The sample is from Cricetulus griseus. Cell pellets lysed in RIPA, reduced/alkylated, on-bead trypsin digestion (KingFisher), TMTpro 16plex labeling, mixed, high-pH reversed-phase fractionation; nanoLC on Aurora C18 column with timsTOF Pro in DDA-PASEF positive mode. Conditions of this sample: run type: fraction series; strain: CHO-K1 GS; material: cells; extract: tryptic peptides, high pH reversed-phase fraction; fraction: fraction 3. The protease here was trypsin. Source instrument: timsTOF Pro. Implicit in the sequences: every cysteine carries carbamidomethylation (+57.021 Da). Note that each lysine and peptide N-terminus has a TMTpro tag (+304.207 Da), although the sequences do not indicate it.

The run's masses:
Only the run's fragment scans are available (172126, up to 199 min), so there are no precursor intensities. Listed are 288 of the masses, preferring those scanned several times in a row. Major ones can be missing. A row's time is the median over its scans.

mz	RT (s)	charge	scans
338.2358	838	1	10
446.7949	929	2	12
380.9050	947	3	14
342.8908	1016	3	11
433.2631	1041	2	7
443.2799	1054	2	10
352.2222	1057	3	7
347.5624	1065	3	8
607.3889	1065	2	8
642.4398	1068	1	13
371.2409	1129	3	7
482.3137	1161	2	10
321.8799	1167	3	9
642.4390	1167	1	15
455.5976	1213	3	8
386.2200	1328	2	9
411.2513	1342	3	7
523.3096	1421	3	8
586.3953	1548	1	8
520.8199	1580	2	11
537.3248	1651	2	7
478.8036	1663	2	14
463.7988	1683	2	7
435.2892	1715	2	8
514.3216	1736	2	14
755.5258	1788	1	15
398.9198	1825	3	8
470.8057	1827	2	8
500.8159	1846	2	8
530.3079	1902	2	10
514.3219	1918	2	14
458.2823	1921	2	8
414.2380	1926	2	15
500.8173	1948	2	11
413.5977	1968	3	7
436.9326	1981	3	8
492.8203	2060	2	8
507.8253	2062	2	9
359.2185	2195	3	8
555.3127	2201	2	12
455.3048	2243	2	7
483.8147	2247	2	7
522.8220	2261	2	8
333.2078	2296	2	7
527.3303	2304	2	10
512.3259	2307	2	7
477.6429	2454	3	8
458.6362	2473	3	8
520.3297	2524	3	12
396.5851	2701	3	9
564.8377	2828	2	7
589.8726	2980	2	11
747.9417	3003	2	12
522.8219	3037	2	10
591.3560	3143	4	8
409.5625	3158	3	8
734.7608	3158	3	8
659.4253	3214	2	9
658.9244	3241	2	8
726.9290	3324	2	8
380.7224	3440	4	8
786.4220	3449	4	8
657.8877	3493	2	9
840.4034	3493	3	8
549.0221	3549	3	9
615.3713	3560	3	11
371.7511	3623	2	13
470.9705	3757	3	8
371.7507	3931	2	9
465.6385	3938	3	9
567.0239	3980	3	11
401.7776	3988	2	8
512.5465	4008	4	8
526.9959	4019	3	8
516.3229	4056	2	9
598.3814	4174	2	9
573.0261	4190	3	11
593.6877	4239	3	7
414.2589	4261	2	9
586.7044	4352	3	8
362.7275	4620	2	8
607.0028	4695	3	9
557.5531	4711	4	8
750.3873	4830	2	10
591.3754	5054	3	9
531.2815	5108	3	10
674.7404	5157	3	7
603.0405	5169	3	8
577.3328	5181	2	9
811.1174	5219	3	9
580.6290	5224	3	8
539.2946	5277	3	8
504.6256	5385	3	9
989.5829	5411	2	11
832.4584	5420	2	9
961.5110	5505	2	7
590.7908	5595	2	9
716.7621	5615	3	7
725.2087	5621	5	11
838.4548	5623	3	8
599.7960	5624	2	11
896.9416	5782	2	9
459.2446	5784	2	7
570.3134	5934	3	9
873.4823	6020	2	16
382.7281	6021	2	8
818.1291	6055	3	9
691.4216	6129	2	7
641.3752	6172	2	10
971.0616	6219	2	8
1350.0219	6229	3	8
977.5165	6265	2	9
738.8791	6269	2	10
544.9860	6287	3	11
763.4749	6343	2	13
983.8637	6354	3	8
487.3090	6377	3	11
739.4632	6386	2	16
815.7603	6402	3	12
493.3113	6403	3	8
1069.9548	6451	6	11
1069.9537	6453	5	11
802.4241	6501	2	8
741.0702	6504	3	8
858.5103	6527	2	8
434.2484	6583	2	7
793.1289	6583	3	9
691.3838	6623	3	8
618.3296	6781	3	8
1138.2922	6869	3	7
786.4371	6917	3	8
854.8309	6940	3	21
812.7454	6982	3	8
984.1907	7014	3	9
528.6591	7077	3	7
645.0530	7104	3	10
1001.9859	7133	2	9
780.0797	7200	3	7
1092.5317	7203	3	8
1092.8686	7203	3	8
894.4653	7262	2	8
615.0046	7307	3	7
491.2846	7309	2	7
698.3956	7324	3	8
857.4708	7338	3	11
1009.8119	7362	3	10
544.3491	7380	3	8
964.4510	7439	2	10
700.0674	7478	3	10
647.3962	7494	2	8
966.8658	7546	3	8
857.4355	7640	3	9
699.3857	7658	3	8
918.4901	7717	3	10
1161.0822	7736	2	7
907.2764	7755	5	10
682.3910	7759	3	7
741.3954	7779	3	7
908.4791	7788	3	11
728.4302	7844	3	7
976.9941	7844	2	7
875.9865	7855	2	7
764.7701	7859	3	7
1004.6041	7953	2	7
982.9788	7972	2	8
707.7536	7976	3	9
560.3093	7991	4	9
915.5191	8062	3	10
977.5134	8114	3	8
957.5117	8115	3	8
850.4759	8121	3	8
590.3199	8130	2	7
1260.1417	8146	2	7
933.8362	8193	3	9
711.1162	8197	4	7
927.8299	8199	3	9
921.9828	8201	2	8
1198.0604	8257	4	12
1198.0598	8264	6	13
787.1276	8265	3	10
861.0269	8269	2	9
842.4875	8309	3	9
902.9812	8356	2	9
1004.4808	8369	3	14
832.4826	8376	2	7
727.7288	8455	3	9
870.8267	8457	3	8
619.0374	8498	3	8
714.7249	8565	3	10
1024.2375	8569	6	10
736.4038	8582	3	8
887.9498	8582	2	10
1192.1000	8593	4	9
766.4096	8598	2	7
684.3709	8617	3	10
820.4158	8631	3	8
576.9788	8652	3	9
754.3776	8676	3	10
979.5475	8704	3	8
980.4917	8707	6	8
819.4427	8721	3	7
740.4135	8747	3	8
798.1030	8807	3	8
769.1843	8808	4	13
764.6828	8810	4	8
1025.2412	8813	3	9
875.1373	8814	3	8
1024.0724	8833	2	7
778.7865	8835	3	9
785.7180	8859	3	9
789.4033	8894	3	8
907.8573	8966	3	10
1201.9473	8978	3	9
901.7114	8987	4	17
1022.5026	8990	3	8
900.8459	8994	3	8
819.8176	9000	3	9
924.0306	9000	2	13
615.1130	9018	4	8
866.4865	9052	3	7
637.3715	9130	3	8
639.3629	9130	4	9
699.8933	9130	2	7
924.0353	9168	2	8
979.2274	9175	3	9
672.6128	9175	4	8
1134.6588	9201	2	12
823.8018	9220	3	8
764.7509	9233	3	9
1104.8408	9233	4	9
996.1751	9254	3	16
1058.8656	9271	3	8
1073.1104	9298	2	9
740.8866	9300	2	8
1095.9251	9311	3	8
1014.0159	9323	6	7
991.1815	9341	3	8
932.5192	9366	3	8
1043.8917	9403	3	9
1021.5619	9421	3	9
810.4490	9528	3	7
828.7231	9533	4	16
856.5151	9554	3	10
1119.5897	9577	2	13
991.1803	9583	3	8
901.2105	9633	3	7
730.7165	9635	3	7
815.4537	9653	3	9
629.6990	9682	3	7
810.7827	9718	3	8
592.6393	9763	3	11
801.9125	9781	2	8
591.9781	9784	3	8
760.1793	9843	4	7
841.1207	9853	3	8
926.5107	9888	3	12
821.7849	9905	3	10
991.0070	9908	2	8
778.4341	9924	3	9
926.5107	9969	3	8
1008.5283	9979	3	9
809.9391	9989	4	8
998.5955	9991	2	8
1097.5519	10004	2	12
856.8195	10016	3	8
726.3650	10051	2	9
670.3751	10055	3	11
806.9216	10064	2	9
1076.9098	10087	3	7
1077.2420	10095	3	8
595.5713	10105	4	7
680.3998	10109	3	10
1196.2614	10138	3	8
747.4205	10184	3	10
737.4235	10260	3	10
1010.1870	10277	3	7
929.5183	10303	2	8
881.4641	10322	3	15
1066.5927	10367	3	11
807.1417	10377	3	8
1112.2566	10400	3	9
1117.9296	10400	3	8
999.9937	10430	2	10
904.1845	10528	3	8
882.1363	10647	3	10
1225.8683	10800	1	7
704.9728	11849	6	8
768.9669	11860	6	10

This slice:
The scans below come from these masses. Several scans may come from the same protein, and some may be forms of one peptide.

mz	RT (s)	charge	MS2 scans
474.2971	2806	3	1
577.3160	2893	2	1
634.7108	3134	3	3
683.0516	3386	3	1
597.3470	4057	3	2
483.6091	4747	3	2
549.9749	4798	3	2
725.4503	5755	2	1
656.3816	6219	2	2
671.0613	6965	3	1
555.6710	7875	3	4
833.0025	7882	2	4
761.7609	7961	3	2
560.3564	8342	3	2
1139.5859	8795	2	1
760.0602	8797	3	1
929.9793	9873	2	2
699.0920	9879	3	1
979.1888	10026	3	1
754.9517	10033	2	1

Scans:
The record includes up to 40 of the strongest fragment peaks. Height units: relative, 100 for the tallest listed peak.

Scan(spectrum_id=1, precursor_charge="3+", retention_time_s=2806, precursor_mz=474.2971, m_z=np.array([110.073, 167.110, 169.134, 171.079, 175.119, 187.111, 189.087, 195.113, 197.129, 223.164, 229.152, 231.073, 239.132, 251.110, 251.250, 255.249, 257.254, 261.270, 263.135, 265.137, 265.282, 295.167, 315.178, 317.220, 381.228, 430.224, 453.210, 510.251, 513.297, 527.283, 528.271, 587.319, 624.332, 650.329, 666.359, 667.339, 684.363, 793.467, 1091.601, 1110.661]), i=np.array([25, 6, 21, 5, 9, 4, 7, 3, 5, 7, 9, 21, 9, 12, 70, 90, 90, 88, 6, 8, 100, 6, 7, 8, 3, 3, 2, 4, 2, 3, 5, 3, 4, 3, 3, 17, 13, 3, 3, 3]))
Call: KPPVSER (0.90)
Labelled peaks: 175.119 (y1) | 587.319 (y5) | 684.363 (y6) | 666.359 (y6-H2O) | 667.339 (y6-NH3)

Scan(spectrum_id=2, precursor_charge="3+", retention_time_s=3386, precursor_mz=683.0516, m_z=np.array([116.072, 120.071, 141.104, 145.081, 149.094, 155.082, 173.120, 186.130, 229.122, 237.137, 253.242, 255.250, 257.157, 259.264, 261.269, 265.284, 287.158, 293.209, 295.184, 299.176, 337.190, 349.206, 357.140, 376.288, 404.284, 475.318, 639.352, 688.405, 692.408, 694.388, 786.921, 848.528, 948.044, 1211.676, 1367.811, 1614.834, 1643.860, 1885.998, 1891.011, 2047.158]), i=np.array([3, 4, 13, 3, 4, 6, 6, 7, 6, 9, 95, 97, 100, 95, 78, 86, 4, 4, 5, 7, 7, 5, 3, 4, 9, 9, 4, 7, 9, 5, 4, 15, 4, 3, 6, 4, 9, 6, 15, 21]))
Call: VAPAQPSEDGPSRK (0.60)
Labelled peaks: 848.528 (y5) | 786.921 (y12 2+) | 1643.860 (y13) | 404.284 (b1) | 475.318 (b2) | 376.288 (a1)

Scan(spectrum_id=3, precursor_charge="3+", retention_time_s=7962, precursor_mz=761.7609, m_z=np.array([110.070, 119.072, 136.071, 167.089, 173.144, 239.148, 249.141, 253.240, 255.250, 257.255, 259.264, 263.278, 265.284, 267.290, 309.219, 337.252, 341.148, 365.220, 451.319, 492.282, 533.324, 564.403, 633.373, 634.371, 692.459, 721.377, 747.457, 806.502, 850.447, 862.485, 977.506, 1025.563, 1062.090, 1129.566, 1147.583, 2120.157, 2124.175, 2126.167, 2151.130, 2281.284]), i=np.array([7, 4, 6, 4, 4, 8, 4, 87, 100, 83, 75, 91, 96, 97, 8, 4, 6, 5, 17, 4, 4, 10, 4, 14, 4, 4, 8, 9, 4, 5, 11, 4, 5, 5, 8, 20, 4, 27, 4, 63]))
Call: DLTLDDTSQALNQLK (0.90)
Labelled peaks: 451.319 (y1) | 564.403 (y2) | 692.459 (y3) | 806.502 (y4) | 533.324 (b2) | 634.371 (b3) | 747.457 (b4) | 862.485 (b5) | 977.506 (b6) | 1147.583 (b8-H2O)

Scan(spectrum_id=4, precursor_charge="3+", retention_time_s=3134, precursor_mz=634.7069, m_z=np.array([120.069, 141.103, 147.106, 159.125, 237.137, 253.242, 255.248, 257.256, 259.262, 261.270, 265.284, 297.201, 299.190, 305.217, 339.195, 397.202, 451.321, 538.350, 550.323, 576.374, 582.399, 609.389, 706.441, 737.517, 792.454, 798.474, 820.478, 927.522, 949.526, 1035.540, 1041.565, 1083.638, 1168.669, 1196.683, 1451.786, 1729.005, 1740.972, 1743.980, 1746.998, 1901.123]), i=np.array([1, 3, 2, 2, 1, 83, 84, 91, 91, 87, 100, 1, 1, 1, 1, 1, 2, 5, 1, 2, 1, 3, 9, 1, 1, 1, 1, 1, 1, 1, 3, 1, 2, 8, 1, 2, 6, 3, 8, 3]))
Call: KSEENPASK (0.90)
Labelled peaks: 451.321 (y1) | 538.350 (y2) | 609.389 (y3) | 706.441 (y4) | 820.478 (y5) | 949.526 (y6) | 737.517 (b1) | 1196.683 (b5) | 1451.786 (b8)

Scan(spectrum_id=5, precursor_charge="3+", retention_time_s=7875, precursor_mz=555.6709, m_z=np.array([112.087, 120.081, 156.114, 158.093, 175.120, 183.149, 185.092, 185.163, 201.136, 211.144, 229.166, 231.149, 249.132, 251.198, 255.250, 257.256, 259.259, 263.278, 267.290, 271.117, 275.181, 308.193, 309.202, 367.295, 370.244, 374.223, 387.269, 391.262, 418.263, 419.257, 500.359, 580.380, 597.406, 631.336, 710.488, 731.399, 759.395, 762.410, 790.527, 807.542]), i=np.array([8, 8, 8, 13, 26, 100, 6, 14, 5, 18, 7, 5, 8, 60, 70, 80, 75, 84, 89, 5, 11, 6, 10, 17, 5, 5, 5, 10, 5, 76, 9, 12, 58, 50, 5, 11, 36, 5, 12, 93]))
Call: NPDQVPIPIVLR (0.99)
Labelled peaks: 175.120 (y1) | 387.269 (y3) | 500.359 (y4) | 597.406 (y5) | 710.488 (y6) | 807.542 (y7) | 419.257 (b1) | 631.336 (b3) | 759.395 (b4) | 158.093 (y1-NH3) | 370.244 (y3-NH3) | 580.380 (y5-NH3) | 790.527 (y7-NH3) | 391.262 (a1) | 731.399 (a4) | 112.087 (imm. R-NH3)

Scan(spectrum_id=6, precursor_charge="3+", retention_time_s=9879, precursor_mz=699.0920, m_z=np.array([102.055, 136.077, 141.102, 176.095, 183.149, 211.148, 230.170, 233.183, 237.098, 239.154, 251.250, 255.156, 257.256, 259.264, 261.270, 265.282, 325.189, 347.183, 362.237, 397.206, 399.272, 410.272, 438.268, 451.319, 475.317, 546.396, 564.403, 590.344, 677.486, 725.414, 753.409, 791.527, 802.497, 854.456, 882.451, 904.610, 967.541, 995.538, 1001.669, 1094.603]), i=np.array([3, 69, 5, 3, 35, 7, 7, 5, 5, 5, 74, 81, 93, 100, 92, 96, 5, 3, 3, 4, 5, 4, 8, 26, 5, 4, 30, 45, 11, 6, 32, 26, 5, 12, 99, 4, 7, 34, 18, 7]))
Call: GIDYEIVPINLIK (0.99)
Labelled peaks: 451.319 (y1) | 564.403 (y2) | 677.486 (y3) | 791.527 (y4) | 904.610 (y5) | 1001.669 (y6) | 362.237 (b1) | 475.317 (b2) | 590.344 (b3) | 753.409 (b4) | 882.451 (b5) | 995.538 (b6) | 1094.603 (b7) | 546.396 (y2-H2O) | 725.414 (a4) | 854.456 (a5) | 967.541 (a6) | 325.189 (internal PIN) | 438.268 (internal PINL) | 102.055 (imm. E) | 136.077 (imm. Y)

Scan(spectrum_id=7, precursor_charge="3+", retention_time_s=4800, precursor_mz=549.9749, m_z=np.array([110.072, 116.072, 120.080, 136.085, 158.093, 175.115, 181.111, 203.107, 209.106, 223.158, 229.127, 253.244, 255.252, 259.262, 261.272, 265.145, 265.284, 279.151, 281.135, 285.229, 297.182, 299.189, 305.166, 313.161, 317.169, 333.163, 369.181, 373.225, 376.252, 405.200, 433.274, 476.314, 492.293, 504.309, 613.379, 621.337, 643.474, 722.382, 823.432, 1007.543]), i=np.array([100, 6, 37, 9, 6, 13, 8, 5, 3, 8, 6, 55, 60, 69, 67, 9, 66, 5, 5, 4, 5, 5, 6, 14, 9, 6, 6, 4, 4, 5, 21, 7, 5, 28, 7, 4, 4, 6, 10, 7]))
Call: QAHALTTEGIFR (0.99)
Labelled peaks: 492.293 (y4) | 621.337 (y5) | 722.382 (y6) | 823.432 (y7) | 1007.543 (y9) | 433.274 (b1) | 504.309 (b2) | 158.093 (y1-NH3) | 305.166 (y2-NH3) | 476.314 (a2) | 613.379 (a3) | 110.072 (imm. H) | 120.080 (imm. F)

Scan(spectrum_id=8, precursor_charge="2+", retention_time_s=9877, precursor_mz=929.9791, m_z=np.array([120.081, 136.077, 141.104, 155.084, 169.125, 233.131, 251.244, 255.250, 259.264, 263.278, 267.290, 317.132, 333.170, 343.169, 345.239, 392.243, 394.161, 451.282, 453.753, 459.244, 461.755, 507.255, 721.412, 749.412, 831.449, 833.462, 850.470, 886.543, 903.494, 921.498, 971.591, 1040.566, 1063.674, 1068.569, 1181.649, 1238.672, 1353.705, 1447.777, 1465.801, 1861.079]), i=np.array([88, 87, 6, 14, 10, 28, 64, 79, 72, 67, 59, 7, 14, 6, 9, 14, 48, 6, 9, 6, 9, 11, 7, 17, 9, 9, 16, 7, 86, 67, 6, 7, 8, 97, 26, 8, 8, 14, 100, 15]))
Call: SPPYTAFLGNLPYD (0.99)
Labelled peaks: 394.161 (y3) | 392.243 (b1) | 749.412 (b4) | 850.470 (b5) | 921.498 (b6) | 1068.569 (b7) | 1181.649 (b8) | 1238.672 (b9) | 1465.801 (b11) | 903.494 (b6-H2O) | 1447.777 (b11-H2O) | 1040.566 (a7) | 120.081 (imm. F) | 136.077 (imm. Y)

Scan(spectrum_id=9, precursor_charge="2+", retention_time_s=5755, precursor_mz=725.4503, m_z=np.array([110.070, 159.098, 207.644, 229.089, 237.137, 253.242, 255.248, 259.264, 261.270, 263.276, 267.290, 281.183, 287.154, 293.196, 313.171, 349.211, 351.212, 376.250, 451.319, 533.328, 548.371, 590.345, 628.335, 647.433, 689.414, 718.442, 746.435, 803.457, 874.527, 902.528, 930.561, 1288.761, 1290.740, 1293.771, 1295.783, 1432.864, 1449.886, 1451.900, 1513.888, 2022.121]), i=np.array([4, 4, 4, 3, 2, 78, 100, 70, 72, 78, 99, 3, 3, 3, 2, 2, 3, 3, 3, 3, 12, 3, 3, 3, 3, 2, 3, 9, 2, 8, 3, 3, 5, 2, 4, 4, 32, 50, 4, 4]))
Call: IDGVNVPK (0.90)
Labelled peaks: 451.319 (y1) | 548.371 (y2) | 533.328 (b2) | 590.345 (b3) | 689.414 (b4) | 803.457 (b5) | 902.528 (b6) | 874.527 (a6) | 1449.886 (precursor)

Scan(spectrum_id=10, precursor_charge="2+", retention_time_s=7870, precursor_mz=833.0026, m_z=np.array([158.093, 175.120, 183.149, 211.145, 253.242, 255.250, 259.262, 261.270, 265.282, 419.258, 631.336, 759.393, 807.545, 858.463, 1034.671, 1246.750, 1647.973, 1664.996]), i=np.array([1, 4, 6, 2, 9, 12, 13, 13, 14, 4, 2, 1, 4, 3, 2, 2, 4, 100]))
Same neutral mass as scan 5, in a different charge state and at about the same time. Shared peaks include scan 5's b1, b3, b4, y1 and y7.
Call: NPDQVPIPIVLR (0.90)
Labelled peaks: 175.120 (y1) | 807.545 (y7) | 1034.671 (y9) | 1246.750 (y11) | 419.258 (b1) | 631.336 (b3) | 759.393 (b4) | 858.463 (b5) | 158.093 (y1-NH3) | 1664.996 (precursor)

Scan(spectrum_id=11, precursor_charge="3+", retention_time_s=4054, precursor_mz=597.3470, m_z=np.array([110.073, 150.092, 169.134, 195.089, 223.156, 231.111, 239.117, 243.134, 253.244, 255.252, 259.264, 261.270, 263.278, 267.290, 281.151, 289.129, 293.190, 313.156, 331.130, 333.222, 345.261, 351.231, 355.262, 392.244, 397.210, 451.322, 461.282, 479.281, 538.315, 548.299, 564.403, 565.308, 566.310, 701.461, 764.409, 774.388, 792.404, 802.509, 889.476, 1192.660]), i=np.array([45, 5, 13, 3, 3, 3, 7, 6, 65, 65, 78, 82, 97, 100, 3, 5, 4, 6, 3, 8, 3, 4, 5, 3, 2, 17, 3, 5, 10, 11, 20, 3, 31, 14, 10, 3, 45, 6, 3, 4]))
Call: SSSPEPVTHLK (0.99)
Labelled peaks: 451.322 (y1) | 564.403 (y2) | 701.461 (y3) | 351.231 (y3 2+) | 802.509 (y4) | 392.244 (b1) | 479.281 (b2) | 566.310 (b3) | 792.404 (b5) | 548.299 (b3-H2O) | 774.388 (b5-H2O) | 538.315 (a3) | 764.409 (a5) | 110.073 (imm. H)

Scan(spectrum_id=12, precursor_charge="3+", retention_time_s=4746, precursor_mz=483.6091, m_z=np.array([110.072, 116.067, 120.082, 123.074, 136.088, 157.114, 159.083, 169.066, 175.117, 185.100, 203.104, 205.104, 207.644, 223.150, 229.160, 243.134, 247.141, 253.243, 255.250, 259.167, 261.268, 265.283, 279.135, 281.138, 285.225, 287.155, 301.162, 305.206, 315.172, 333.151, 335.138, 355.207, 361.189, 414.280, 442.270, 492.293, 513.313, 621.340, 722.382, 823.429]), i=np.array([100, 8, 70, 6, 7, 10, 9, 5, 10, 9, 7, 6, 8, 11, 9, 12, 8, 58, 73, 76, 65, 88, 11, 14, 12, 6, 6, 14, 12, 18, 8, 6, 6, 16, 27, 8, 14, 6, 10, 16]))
Against scan 7, this peptide measures about 199.10 Da lighter. Shared peaks include scan 7's y4, y5, y6 and y7.
Call: HALTTEGIFR (0.90)
Labelled peaks: 175.117 (y1) | 492.293 (y4) | 621.340 (y5) | 722.382 (y6) | 823.429 (y7) | 442.270 (b1) | 513.313 (b2) | 414.280 (a1) | 110.072 (imm. H) | 120.082 (imm. F)

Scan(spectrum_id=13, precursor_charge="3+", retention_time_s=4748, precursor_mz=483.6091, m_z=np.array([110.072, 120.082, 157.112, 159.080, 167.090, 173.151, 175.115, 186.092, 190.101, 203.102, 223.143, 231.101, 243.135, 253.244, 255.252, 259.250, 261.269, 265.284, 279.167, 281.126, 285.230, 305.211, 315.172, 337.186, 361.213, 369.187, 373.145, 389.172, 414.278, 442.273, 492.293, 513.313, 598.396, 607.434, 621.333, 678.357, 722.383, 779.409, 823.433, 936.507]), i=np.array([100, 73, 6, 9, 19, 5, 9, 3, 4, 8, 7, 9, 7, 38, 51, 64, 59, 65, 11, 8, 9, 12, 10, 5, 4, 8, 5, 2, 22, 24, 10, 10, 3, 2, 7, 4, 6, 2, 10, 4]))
Same precursor as scan 12 and at about the same time. The peaks in common include scan 12's b1, b2, y4, y5, y6 and y7.
Call: HALTTEGIFR (0.85)
Labelled peaks: 492.293 (y4) | 621.333 (y5) | 722.383 (y6) | 823.433 (y7) | 936.507 (y8) | 442.273 (b1) | 513.313 (b2) | 414.278 (a1) | 598.396 (a3) | 110.072 (imm. H) | 120.082 (imm. F)

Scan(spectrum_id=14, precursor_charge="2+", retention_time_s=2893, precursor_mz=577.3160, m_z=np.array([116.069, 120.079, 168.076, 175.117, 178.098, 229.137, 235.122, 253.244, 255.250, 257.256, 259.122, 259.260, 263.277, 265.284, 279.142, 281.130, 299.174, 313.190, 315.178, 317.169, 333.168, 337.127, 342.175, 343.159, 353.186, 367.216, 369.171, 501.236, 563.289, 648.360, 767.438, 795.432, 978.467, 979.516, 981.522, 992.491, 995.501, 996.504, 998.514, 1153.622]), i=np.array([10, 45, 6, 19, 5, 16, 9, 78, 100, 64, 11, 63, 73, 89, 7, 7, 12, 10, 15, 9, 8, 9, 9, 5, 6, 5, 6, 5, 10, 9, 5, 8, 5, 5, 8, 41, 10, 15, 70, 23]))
Call: GQTGFPSR (0.90)
Labelled peaks: 175.117 (y1) | 563.289 (y5) | 648.360 (b4) | 795.432 (b5) | 979.516 (b7) | 342.175 (y3-NH3) | 767.438 (a5) | 1153.622 (precursor) | 120.079 (imm. F)

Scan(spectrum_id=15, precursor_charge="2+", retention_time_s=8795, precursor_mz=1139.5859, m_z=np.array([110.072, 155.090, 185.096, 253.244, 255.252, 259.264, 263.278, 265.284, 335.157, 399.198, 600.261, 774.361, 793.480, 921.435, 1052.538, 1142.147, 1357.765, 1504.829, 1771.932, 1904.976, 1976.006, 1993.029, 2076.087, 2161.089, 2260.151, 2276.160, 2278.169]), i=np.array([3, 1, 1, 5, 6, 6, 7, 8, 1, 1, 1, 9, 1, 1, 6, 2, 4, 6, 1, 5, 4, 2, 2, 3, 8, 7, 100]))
Call: FLLDHQGELFPSTDAQGV (0.90)
Labelled peaks: 774.361 (y8) | 921.435 (y9) | 793.480 (b4) | 1357.765 (b9) | 1504.829 (b10) | 1904.976 (b14) | 1976.006 (b15) | 1052.538 (b16 2+) | 2161.089 (b17) | 1771.932 (b13-H2O) | 2278.169 (precursor) | 600.261 (internal PSTDAQ) | 110.072 (imm. H)

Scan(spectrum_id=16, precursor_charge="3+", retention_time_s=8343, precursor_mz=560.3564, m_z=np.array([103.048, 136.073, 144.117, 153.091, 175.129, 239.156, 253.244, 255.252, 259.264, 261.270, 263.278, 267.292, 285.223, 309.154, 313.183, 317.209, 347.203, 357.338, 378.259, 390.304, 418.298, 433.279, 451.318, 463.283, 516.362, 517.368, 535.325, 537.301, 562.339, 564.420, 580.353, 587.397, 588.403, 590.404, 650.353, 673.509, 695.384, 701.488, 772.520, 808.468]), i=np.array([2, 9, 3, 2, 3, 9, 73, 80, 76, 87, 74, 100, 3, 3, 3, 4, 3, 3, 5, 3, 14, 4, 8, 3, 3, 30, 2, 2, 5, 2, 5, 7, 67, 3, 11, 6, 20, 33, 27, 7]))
Call: LVAIAVIDEK (0.99)
Labelled peaks: 451.318 (y1) | 580.353 (y2) | 695.384 (y3) | 808.468 (y4) | 418.298 (b1) | 517.368 (b2) | 588.403 (b3) | 701.488 (b4) | 772.520 (b5) | 390.304 (a1)

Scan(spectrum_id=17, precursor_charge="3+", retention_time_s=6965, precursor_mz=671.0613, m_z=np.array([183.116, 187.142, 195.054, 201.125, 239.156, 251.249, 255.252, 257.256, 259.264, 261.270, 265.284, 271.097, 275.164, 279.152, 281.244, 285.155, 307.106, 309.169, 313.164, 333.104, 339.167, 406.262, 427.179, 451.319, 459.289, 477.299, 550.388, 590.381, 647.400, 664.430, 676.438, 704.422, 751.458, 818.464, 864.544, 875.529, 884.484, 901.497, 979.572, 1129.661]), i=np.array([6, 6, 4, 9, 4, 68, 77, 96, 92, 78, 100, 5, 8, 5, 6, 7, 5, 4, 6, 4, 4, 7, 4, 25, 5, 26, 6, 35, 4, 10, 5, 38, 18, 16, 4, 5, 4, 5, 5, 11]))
Call: TALNNTLDLSNVK (0.99)
Labelled peaks: 451.319 (y1) | 550.388 (y2) | 664.430 (y3) | 751.458 (y4) | 864.544 (y5) | 979.572 (y6) | 406.262 (b1) | 477.299 (b2) | 590.381 (b3) | 704.422 (b4) | 818.464 (b5) | 647.400 (y3-NH3) | 459.289 (b2-H2O) | 901.497 (b6-H2O)

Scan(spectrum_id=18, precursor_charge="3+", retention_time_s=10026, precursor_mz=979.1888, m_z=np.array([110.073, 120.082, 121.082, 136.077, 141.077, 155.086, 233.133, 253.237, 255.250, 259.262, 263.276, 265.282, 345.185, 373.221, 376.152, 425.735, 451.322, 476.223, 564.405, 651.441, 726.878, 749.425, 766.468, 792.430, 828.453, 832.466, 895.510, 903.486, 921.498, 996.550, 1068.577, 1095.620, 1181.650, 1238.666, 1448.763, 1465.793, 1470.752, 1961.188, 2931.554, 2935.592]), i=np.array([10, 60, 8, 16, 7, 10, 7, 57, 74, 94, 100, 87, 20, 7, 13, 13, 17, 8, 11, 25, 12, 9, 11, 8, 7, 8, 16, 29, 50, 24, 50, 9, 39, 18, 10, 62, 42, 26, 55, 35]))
Against scan 8, the neutral mass is about 1076.60 Da heavier. Recurring here: that scan's b4, b6, b7, b8, b9 and b11. Moved by the same mass: that scan's y3 to 1470.752 (y10 here).
Call: SPPYTAFLGNLPYDVTEDSIK (0.99)
Labelled peaks: 451.322 (y1) | 564.405 (y2) | 651.441 (y3) | 766.468 (y4) | 895.510 (y5) | 996.550 (y6) | 1095.620 (y7) | 1470.752 (y10) | 792.430 (y11 2+) | 749.425 (b4) | 921.498 (b6) | 1068.577 (b7) | 1181.650 (b8) | 1238.666 (b9) | 1465.793 (b11) | 726.878 (y10-H2O 2+) | 832.466 (b5-H2O) | 903.486 (b6-H2O) | 1448.763 (b11-NH3) | 376.152 (internal PYD) | 120.082 (imm. F) | 136.077 (imm. Y)

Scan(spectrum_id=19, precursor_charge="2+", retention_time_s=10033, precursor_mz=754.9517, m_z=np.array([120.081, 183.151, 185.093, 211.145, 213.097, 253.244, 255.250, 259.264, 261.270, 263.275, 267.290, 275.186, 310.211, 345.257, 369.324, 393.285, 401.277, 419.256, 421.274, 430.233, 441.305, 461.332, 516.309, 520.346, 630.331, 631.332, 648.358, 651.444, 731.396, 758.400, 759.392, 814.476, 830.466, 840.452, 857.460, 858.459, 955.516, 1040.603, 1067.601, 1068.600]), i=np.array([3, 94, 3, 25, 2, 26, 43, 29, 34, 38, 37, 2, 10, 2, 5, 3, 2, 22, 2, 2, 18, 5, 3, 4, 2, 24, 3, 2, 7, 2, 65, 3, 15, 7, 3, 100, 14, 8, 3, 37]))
Relative to scan 10, the neutral mass is about 156.10 Da lighter. The peaks in common include scan 10's b1, b3, b4 and b5. Shifted by that mass: scan 10's y7 to 651.444 (y6 here).
Call: NPDQVPIPIVL (0.99)
Labelled peaks: 441.305 (y4) | 651.444 (y6) | 419.256 (b1) | 516.309 (b2) | 631.332 (b3) | 759.392 (b4) | 858.459 (b5) | 955.516 (b6) | 1068.600 (b7) | 840.452 (b5-H2O) | 731.396 (a4) | 830.466 (a5) | 1040.603 (a7) | 211.145 (internal PI) | 310.211 (internal VPI) | 520.346 (internal PIPIV)

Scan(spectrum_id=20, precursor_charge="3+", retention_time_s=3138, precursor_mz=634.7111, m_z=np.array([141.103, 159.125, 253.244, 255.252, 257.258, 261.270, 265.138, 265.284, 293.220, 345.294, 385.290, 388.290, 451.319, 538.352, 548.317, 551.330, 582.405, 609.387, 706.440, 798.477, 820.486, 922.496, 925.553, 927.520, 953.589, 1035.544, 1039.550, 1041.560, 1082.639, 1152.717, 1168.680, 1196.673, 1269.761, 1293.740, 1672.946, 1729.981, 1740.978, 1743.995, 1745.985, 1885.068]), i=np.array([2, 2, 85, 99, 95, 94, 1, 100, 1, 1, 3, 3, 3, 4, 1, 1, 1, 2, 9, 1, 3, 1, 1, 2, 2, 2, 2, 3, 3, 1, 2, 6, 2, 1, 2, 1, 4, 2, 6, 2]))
The same precursor as scan 4 and at about the same time. Recurring here: that scan's b5, y1, y2, y3, y4 and y5.
Call: KSEENPASK (0.90)
Labelled peaks: 451.319 (y1) | 538.352 (y2) | 609.387 (y3) | 706.440 (y4) | 820.486 (y5) | 953.589 (b3) | 1082.639 (b4) | 1196.673 (b5) | 1168.680 (a5)

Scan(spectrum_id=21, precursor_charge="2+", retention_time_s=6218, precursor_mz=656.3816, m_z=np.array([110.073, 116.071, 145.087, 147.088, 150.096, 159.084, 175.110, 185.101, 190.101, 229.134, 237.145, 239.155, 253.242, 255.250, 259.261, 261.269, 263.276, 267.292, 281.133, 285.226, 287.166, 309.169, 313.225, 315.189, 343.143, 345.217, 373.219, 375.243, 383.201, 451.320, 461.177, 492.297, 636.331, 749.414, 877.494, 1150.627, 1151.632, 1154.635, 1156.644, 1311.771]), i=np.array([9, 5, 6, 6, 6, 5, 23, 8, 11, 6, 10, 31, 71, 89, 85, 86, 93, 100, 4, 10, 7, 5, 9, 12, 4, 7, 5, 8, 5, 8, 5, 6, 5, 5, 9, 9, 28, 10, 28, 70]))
Call: ALTTEGIFR (0.50)
Labelled peaks: 492.297 (y4) | 877.494 (b6)

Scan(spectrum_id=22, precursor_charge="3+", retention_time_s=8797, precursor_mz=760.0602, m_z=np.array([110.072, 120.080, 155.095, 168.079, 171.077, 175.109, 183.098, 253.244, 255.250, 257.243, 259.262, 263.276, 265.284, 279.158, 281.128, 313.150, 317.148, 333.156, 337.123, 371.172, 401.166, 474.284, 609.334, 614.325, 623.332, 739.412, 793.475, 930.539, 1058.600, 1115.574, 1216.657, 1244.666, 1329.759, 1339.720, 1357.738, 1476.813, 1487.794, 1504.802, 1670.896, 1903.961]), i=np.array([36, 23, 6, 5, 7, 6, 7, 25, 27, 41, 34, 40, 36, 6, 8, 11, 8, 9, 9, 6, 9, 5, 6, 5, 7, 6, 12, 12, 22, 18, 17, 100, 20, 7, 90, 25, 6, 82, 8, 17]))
The same neutral mass as scan 15, at another charge and at about the same time. The peaks in common include scan 15's b4, b9 and b10.
Call: FLLDHQGELFPSTDAQGV (0.90)
Labelled peaks: 175.109 (y2) | 793.475 (b4) | 930.539 (b5) | 1058.600 (b6) | 1244.666 (b8) | 1357.738 (b9) | 1504.802 (b10) | 614.325 (b8-NH3 2+) | 1339.720 (b9-H2O) | 1487.794 (b10-NH3) | 1670.896 (b12-H2O) | 1329.759 (a9) | 1476.813 (a10) | 401.166 (internal PSTD) | 110.072 (imm. H) | 120.080 (imm. F)

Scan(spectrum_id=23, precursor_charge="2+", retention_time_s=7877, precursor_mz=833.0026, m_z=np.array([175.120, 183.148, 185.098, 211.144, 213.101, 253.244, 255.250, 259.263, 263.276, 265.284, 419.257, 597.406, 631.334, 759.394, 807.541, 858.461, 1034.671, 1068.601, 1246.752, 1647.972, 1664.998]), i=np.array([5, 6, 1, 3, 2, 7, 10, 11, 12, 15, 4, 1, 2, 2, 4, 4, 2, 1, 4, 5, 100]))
Same precursor as scan 10 and at about the same time. Shared peaks include that scan's b1, b3, b4, b5, y1, y7, y9 and y11.
Call: NPDQVPIPIVLR (0.90)
Labelled peaks: 175.120 (y1) | 597.406 (y5) | 807.541 (y7) | 1034.671 (y9) | 1246.752 (y11) | 419.257 (b1) | 631.334 (b3) | 759.394 (b4) | 858.461 (b5) | 1068.601 (b7) | 1664.998 (precursor)

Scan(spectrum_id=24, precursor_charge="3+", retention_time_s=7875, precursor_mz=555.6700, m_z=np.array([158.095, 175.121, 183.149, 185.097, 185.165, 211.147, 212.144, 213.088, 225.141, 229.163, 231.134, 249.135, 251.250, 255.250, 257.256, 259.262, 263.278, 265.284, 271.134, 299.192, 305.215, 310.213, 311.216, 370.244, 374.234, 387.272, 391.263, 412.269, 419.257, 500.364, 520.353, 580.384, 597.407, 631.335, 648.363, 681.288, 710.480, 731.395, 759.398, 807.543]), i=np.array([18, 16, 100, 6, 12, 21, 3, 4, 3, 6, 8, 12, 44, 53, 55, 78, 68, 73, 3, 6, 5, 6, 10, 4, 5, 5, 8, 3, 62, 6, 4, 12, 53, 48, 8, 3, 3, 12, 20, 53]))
Same neutral mass as scan 10, at another charge and at about the same time. Shared peaks include that scan's b1, b3, b4, y1 and y7.
Call: NPDQVPIPIVLR (0.99)
Labelled peaks: 175.121 (y1) | 387.272 (y3) | 597.407 (y5) | 807.543 (y7) | 419.257 (b1) | 631.335 (b3) | 759.398 (b4) | 158.095 (y1-NH3) | 370.244 (y3-NH3) | 580.384 (y5-NH3) | 391.263 (a1) | 731.395 (a4) | 310.213 (internal VPI) | 305.215 (intact tag)

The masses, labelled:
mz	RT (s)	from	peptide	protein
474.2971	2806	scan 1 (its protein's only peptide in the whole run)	KPPVSER	Unc119 (rests on one peptide)
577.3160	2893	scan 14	GQTGFPSR	Eif4b
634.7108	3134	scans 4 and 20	KSEENPASK	Eif4b
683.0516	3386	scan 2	VAPAQPSEDGPSRK (uncertain)	Eif4b, if the peptide is right
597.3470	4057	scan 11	SSSPEPVTHLK	Arhgap1
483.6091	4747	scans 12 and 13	HALTTEGIFR	Arhgap1
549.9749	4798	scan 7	QAHALTTEGIFR	Arhgap1
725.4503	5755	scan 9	IDGVNVPK	Eif4b
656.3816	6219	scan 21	ALTTEGIFR (uncertain)	Arhgap1, if the peptide is right
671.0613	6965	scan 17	TALNNTLDLSNVK	Washc5
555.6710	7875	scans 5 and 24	NPDQVPIPIVLR	Arhgap1
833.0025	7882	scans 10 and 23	NPDQVPIPIVLR	Arhgap1
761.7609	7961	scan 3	DLTLDDTSQALNQLK	Arhgap1
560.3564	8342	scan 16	LVAIAVIDEK	Tmx3
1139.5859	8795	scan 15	FLLDHQGELFPSTDAQGV	Arhgap1
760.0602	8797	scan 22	FLLDHQGELFPSTDAQGV	Arhgap1
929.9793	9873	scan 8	SPPYTAFLGNLPYD	Eif4b
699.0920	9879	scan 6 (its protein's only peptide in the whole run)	GIDYEIVPINLIK	Gstz1 (rests on one peptide)
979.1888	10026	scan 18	SPPYTAFLGNLPYDVTEDSIK	Eif4b
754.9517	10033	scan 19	NPDQVPIPIVL	Arhgap1

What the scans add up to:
- Scans 3, 5, 7, 10, 11, 12, 13, 15, 19, 22, 23 and 24: 7 peptides of Rho GTPase-activating protein 1 (Arhgap1, G3GYJ1). These scans cover residues 10-24, 49-59, 253-264, 271-282 and 422-439 of its 439 residues. Scan 21 may belong here too.
- Scans 4, 8, 9, 14, 18 and 20: 5 peptides of Eukaryotic translation initiation factor 4B (Eif4b, G3IH96). These scans cover residues 93-113, 535-550 and 583-591 of its 616 residues. Scan 2 may belong here too.